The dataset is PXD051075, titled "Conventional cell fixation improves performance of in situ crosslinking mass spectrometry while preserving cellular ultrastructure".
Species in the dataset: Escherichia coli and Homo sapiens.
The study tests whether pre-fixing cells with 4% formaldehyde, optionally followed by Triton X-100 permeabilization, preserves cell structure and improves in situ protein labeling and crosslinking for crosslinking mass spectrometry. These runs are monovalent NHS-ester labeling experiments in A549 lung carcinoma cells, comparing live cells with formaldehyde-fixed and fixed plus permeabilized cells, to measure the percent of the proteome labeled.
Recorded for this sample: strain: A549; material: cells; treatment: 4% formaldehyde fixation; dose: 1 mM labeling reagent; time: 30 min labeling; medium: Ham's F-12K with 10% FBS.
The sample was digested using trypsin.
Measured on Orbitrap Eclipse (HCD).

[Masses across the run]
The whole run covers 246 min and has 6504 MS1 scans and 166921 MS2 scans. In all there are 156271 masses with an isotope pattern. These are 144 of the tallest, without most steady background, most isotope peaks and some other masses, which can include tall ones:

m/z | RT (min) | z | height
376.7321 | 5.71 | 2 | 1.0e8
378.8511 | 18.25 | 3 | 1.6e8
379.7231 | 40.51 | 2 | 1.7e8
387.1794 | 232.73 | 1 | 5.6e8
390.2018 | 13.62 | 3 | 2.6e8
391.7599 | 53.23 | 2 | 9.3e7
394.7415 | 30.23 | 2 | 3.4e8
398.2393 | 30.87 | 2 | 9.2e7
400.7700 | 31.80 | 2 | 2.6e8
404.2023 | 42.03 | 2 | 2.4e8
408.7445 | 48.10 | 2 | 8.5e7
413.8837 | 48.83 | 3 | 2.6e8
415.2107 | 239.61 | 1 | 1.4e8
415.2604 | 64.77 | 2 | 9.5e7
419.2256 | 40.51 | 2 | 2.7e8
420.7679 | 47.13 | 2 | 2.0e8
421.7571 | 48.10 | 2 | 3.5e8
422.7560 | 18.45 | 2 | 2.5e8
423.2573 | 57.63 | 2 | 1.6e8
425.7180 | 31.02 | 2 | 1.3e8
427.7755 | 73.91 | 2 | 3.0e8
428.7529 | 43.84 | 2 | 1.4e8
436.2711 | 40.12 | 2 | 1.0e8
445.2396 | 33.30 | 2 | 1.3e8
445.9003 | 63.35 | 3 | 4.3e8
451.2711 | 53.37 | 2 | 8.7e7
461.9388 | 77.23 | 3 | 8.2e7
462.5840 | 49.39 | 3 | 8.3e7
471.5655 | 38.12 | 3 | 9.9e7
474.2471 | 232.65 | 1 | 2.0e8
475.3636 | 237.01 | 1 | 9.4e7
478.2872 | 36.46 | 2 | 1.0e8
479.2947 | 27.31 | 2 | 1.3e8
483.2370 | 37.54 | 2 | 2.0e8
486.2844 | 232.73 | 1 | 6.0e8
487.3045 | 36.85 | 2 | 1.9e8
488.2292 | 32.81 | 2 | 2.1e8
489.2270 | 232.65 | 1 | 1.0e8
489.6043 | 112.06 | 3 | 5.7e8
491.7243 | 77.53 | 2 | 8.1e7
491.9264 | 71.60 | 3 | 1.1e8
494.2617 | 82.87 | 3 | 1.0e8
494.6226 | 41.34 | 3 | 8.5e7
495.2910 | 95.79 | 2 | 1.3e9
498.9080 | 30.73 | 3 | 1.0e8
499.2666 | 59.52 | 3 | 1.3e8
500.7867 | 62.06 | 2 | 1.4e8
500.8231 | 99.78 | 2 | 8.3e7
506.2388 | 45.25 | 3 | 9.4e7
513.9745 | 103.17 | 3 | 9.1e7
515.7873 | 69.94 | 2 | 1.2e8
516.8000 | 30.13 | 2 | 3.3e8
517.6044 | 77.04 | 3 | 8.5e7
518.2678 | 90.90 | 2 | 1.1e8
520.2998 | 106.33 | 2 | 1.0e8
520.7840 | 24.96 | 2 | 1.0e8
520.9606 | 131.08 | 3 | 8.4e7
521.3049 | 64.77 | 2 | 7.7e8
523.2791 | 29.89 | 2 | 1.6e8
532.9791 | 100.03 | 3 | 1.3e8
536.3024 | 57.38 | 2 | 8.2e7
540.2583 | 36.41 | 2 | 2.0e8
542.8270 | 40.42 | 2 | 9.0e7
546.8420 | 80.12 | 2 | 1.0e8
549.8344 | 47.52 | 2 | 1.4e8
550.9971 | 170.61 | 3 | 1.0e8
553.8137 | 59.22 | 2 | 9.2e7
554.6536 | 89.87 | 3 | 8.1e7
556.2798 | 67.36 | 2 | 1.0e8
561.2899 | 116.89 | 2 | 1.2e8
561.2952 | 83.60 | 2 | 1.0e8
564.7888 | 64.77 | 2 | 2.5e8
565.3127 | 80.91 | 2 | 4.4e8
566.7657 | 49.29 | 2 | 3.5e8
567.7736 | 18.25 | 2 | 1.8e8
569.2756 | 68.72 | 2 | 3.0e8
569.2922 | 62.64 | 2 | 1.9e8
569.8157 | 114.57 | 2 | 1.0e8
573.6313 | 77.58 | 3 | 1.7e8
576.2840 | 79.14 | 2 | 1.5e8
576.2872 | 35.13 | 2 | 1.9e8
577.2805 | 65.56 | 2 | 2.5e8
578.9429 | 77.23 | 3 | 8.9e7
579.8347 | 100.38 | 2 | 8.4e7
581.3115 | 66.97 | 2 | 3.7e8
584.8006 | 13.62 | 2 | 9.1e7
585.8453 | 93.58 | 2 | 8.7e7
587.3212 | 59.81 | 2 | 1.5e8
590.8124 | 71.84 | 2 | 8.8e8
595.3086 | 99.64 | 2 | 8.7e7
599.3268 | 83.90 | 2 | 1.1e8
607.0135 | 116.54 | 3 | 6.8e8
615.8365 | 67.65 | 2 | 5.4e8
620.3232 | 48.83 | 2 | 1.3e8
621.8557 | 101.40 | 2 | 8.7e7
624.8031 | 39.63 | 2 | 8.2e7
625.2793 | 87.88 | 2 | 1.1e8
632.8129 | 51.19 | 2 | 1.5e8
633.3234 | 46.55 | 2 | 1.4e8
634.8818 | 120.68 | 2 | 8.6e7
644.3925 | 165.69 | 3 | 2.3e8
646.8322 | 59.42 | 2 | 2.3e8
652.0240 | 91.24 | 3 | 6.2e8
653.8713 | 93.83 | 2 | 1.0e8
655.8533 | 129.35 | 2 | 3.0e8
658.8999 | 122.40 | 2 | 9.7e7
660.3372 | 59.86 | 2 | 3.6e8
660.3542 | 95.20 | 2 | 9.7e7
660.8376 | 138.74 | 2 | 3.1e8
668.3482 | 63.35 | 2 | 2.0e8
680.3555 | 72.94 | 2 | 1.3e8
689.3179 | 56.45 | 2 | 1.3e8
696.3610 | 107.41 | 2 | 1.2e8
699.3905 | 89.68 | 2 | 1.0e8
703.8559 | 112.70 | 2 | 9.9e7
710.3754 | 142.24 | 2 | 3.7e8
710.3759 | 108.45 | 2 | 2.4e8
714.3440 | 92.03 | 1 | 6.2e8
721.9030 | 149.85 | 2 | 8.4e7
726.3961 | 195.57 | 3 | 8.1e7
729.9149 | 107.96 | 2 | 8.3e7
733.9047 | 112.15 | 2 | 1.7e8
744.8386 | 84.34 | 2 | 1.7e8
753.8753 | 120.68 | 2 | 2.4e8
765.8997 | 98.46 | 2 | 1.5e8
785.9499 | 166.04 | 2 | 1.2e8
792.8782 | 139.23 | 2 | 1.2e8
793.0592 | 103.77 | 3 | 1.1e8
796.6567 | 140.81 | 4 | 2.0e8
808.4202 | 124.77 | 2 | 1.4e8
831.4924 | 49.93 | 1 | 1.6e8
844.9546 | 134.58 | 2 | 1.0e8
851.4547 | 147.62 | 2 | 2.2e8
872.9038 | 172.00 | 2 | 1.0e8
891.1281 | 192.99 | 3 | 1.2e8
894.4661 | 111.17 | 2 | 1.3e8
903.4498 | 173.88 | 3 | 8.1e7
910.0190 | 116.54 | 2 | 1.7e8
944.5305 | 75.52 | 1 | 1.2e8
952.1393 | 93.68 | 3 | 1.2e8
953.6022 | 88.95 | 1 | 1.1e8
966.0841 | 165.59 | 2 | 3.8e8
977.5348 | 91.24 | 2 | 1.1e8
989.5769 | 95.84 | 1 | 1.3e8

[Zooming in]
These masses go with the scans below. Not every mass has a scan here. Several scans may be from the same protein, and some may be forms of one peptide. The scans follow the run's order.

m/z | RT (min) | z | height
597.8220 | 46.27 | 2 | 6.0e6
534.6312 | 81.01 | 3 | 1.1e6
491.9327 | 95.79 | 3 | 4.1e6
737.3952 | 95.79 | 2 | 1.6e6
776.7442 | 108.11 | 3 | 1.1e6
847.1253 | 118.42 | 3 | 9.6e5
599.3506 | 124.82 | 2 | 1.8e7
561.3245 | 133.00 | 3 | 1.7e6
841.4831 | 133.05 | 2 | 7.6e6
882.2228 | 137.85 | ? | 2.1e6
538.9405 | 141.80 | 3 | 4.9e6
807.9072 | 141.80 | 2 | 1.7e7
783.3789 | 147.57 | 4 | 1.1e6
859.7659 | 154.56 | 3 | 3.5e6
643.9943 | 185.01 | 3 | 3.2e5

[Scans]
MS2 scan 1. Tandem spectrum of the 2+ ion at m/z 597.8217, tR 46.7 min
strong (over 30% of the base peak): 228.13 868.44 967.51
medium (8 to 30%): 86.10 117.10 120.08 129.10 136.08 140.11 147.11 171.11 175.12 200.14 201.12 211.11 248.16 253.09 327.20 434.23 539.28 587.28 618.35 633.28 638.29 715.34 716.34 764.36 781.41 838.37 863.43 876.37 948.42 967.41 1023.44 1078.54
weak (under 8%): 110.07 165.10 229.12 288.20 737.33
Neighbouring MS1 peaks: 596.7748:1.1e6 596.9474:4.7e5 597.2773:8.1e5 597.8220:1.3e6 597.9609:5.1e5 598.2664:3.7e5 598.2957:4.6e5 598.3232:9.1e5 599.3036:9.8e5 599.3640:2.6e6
Top hit: VQVSYK[Propionyl]GETK (90%)
Protein: Heat shock 70 kDa protein 1A (HSPA1A, P0DMV8)
Fragment assignments: 147.11 y1; 248.16 y2; 434.23 y4; 618.35 y5; 781.41 y6; 868.44 y7; 967.51 y8; 228.13 b2; 327.20 b3; 129.10 y1-H2O; 1078.54 y9-NH3; 539.28 y9-H2O^2; 211.11 b2-NH3; 200.14 a2; 136.08 Imm-Y

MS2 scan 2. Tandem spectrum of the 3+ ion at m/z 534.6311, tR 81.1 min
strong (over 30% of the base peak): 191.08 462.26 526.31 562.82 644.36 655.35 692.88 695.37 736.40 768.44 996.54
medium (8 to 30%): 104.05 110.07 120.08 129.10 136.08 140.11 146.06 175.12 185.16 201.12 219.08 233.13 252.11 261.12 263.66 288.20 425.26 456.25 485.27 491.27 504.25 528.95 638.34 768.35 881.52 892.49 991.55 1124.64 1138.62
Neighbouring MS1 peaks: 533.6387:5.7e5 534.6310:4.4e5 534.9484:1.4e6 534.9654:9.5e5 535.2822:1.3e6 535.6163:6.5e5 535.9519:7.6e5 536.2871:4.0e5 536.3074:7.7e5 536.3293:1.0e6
Top hit: LVNHFVEEFK[Propionyl]RK (25%)
Protein: Heat shock 70 kDa protein 1A (HSPA1A, P0DMV8), if the peptide is right
Fragment assignments: 892.49 y6; 991.55 y7; 1138.62 y8; 638.34 y9^2; 695.37 y10^2; 129.10 y1-H2O; 185.16 a2; 110.07 Imm-H; 120.08 Imm-F

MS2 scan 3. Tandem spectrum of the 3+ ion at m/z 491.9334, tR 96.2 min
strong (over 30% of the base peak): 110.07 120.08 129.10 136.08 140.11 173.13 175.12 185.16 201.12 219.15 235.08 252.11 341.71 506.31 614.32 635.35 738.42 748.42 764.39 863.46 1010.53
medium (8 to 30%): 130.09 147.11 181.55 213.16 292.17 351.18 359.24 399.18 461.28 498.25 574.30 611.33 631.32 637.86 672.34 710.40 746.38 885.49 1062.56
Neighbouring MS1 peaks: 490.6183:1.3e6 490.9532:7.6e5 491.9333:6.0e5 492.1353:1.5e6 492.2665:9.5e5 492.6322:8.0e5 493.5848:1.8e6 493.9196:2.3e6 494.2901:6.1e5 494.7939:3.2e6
Top hit: LVNHFVEEFK[Propionyl]R (90%)
Protein: Heat shock 70 kDa protein 1A (HSPA1A, P0DMV8)
Fragment assignments: 175.12 y1; 359.24 y2; 506.31 y3; 635.35 y4; 764.39 y5; 863.46 y6; 1010.53 y7; 574.30 y8^2; 631.32 y9^2; 213.16 b2; 611.33 b5; 710.40 b6; 746.38 y5-H2O; 672.34 y10-NH3^2; 185.16 a2; 252.11 int(NH); 351.18 int(VNH); 399.18 int(NHF); 498.25 int(VNHF); 110.07 Imm-H; 120.08 Imm-F

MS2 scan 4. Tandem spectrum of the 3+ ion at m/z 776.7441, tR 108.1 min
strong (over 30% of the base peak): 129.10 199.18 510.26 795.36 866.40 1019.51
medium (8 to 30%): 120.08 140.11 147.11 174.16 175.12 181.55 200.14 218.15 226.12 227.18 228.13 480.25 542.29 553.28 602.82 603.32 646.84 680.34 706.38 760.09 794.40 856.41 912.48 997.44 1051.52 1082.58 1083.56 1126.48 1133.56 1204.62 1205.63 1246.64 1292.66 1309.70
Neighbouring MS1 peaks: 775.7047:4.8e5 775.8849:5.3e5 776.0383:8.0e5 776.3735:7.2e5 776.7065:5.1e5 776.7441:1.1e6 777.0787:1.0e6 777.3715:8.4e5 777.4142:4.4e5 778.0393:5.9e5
Top hit: LIGDAAKN[Deamidated]QVALNPQNTVFDAK (75%); or LIGDAAKNQ[Deamidated]VALNPQNTVFDAK (10%)
Same sequence; the site is what is uncertain.
Protein: Heat shock 70 kDa protein 1A (HSPA1A, P0DMV8)
Fragment assignments (first sequence): 147.11 y1; 218.15 y2; 480.25 y4; 794.40 y7; 1019.51 y9; 510.26 y9^2; 1133.56 y10; 1246.64 y11; 1051.52 y20^2; 227.18 b2; 912.48 b9; 1082.58 b11; 1309.70 b13; 129.10 y1-H2O; 200.14 y2-H2O; 199.18 a2; 226.12 int(PQ); 228.13 int(QV); 120.08 Imm-F

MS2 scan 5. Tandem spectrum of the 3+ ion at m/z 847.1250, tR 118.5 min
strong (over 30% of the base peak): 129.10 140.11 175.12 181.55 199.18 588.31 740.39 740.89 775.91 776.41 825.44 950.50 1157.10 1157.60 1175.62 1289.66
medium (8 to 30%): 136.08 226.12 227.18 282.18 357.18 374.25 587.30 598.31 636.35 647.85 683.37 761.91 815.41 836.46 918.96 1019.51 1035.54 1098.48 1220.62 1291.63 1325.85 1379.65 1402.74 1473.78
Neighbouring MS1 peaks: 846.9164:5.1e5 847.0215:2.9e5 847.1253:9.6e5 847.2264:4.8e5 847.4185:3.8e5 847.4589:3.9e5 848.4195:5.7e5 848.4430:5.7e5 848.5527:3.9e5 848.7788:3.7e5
Top hit: LIGDAAK[Propionyl]NQVALNPQNTVFDAKR (85%)
Protein: Heat shock 70 kDa protein 1A (HSPA1A, P0DMV8)
Fragment assignments: 175.12 y1; 374.25 y3; 636.35 y5; 836.46 y7; 950.50 y8; 1175.62 y10; 588.31 y10^2; 1289.66 y11; 1402.74 y12; 1473.78 y13; 1157.10 y21^2; 227.18 b2; 1157.60 y10-H2O; 199.18 a2; 226.12 int(PQ); 357.18 int(IGDA)

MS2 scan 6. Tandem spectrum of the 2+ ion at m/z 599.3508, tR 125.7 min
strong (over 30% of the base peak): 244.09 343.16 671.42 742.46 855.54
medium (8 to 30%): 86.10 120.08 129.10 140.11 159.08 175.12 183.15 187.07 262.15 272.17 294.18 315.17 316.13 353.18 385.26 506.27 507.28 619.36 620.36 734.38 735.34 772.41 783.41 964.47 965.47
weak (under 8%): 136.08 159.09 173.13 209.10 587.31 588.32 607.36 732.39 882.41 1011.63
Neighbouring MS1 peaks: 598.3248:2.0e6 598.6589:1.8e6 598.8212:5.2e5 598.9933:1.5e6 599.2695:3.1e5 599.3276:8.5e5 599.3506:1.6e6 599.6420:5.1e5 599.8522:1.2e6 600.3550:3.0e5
Top hit: DAGVIAGLNVLR (99%)
Protein: Heat shock 70 kDa protein 1A (HSPA1A, P0DMV8) (or a close relative)
Fragment assignments: 175.12 y1; 671.42 y6; 742.46 y7; 855.54 y8; 1011.63 y10; 187.07 b2; 244.09 b3; 343.16 b4; 159.08 a2; 315.17 a4; 86.10 Imm-L/I
Further peaks fit a co-eluting peptide: HASPILPITEFSDIPR (3+), giving 209.10 b2; 272.17 y2; 385.26 y3; 506.27 b5; 587.31 y5; 619.36 b6; 734.38 y6; 964.47 y8

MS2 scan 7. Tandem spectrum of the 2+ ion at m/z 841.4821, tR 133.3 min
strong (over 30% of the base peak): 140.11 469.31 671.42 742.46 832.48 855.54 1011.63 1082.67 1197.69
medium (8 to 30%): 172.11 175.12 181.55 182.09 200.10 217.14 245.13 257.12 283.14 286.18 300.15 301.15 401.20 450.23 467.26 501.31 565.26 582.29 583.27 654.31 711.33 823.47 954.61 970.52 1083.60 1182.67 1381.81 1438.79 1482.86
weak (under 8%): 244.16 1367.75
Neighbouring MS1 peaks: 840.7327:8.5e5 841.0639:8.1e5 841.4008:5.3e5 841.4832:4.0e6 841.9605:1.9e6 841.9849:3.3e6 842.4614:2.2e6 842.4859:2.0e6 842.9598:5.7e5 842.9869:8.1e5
Relative to scan 6, this peptide measures about 484.26 Da heavier. The peaks in common include that scan's y1, y6, y7, y8 and y10.
Top hit: QATK[Propionyl]DAGVIAGLNVLR (90%)
Protein: Heat shock 70 kDa protein 1A (HSPA1A, P0DMV8) (or a close relative)
Fragment assignments: 175.12 y1; 501.31 y4; 671.42 y6; 742.46 y7; 855.54 y8; 954.61 y9; 1011.63 y10; 1082.67 y11; 1197.69 y12; 1381.81 y13; 1482.86 y14; 200.10 b2; 301.15 b3; 182.09 b2-H2O; 283.14 b3-H2O; 467.26 b4-H2O; 582.29 b5-H2O; 583.27 b5-NH3; 654.31 b6-NH3; 711.33 b7-NH3; 172.11 a2; 832.48 precursor-H2O^2; 286.18 int(TK[Propionyl]); 300.15 int(K[Propionyl]D); 401.20 int(TK[Propionyl]D)

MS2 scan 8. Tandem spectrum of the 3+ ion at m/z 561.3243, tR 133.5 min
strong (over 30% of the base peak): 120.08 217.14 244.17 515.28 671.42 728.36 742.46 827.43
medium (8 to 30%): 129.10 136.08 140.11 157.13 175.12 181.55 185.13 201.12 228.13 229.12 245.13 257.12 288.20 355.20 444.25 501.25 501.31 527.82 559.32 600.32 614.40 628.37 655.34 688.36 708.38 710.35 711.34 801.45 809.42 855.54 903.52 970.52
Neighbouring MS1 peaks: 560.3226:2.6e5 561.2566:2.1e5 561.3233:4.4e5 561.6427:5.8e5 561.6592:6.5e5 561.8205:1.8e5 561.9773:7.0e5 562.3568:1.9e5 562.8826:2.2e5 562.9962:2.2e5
The same neutral mass as scan 7, at another charge and at about the same time. Recurring here: scan 7's y1, y4, y6, y7 and y8.
Top hit: QATK[Propionyl]DAGVIAGLNVLR (80%)
Protein: Heat shock 70 kDa protein 1A (HSPA1A, P0DMV8) (or a close relative), if the peptide is right
Fragment assignments: 175.12 y1; 288.20 y2; 501.31 y4; 614.40 y5; 671.42 y6; 742.46 y7; 855.54 y8; 728.36 b7; 827.43 b8; 710.35 b7-H2O; 711.34 b7-NH3; 809.42 b8-H2O; 157.13 int(IA-CO); 185.13 int(IA); 228.13 int(LN)

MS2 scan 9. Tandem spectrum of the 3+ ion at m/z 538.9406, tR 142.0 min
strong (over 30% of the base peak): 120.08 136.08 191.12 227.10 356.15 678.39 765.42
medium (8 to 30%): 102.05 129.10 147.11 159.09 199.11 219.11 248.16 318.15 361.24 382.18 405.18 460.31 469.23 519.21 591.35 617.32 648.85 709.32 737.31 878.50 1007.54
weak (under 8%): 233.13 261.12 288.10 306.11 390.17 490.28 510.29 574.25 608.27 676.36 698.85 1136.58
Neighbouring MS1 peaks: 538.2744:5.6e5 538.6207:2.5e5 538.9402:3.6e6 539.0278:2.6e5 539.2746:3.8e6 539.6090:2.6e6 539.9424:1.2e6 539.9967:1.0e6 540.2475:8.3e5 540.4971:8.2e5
Top hit: AFYPEEISSMVLTK (99%)
Protein: Heat shock 70 kDa protein 1A (HSPA1A, P0DMV8) (or a close relative)
Fragment assignments: 147.11 y1; 248.16 y2; 361.24 y3; 460.31 y4; 591.35 y5; 678.39 y6; 765.42 y7; 878.50 y8; 1007.54 y9; 1136.58 y10; 617.32 y11^2; 698.85 y12^2; 219.11 b2; 382.18 b3; 608.27 b5; 737.31 b6; 129.10 y1-H2O; 191.12 a2; 709.32 a6; 199.11 int(PE-CO); 227.10 int(PE); 233.13 int(YP-CO); 261.12 int(YP); 288.10 int(SSM-H2O); 306.11 int(SSM); 318.15 int(SMV); 356.15 int(PEE); 390.17 int(YPE); 405.18 int(SSMV); 469.23 int(PEEI); 519.21 int(YPEE); 102.05 Imm-E; 120.08 Imm-F; 136.08 Imm-Y

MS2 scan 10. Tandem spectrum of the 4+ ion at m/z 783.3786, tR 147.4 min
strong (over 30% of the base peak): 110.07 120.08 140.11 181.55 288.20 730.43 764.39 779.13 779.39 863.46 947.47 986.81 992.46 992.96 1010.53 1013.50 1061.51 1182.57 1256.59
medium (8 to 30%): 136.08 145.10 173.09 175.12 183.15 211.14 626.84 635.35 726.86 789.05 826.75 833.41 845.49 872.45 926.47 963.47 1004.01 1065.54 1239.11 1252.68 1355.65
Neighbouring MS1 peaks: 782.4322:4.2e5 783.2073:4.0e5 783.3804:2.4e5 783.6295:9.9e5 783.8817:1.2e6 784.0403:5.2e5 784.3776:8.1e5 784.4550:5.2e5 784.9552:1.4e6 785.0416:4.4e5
Top hit: ATAGDTHLGGEDFDNRLVNHFVEEFK[Propionyl]R (40%)
Protein: Heat shock 70 kDa protein 1A (HSPA1A, P0DMV8), if the peptide is right
Fragment assignments: 175.12 y1; 635.35 y4; 764.39 y5; 863.46 y6; 1010.53 y7; 1182.57 y19^2; 1239.11 y20^2; 986.81 y25^3; 173.09 b2; 992.46 b19^2; 145.10 a2; 779.13 precursor-NH3^4; 110.07 Imm-H; 120.08 Imm-F; 992.96 b19^2 isotope

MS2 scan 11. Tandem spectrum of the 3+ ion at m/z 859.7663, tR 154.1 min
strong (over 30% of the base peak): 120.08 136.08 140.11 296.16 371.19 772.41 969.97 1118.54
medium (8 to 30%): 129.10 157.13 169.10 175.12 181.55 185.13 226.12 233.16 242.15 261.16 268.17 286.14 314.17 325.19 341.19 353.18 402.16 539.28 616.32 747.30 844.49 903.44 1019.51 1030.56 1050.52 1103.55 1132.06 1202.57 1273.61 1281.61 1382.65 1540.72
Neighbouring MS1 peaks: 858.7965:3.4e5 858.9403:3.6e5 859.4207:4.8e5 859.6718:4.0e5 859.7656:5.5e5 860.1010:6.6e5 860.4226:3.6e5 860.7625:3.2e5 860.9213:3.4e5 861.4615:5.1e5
Top hit: no reliable match

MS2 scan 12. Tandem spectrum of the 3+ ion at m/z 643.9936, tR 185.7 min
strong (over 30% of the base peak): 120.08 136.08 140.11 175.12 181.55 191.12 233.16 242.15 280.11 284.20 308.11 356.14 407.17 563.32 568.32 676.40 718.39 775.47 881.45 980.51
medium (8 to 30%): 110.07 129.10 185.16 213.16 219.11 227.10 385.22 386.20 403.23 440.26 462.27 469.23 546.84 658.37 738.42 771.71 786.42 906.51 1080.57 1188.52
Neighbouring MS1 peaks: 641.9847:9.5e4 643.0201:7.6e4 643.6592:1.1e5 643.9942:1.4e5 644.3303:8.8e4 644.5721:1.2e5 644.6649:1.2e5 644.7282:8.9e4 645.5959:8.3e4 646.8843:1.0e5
Top hit: AFYPEEISSMVLTK[Propionyl]MK (40%)
Protein: Heat shock 70 kDa protein 1A (HSPA1A, P0DMV8), if the peptide is right
Fragment assignments: 462.27 y3; 563.32 y4; 676.40 y5; 775.47 y6; 906.51 y7; 1080.57 y9; 219.11 b2; 129.10 y1-H2O; 191.12 a2; 356.14 int(PEE); 469.23 int(PEEI); 120.08 Imm-F; 136.08 Imm-Y

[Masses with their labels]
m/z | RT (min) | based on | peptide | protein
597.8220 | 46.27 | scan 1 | VQVSYK[Propionyl]GETK | HSPA1A
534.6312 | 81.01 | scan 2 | LVNHFVEEFK[Propionyl]RK (only a guess) | HSPA1A, if the peptide is right
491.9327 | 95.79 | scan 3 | LVNHFVEEFK[Propionyl]R | HSPA1A
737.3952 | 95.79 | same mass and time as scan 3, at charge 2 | LVNHFVEEFK[Propionyl]R | HSPA1A
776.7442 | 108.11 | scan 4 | LIGDAAKN[Deamidated]QVALNPQNTVFDAK (site uncertain) | HSPA1A
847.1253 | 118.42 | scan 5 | LIGDAAK[Propionyl]NQVALNPQNTVFDAKR | HSPA1A
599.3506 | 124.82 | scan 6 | DAGVIAGLNVLR | HSPA1A (or a close relative)
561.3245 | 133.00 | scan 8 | QATK[Propionyl]DAGVIAGLNVLR (uncertain) | HSPA1A (or a close relative), if the peptide is right
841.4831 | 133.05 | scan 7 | QATK[Propionyl]DAGVIAGLNVLR | HSPA1A (or a close relative)
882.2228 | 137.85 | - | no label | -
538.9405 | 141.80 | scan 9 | AFYPEEISSMVLTK | HSPA1A (or a close relative)
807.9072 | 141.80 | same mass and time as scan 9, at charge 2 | AFYPEEISSMVLTK | HSPA1A (or a close relative)
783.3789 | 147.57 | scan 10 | ATAGDTHLGGEDFDNRLVNHFVEEFK[Propionyl]R (only a guess) | HSPA1A, if the peptide is right
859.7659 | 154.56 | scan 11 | no label | -
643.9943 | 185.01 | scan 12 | AFYPEEISSMVLTK[Propionyl]MK (only a guess) | HSPA1A, if the peptide is right

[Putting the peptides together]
- Scans 1, 3, 4, 5, 6, 7 and 9: 7 peptides of Heat shock 70 kDa protein 1A (HSPA1A, P0DMV8). These scans cover residues 50-72, 103-126, 156-171 and 237-247 of its 641 residues. 3 of the peptides could also come from a close relative. Scans 2, 8, 10 and 12 may belong here too.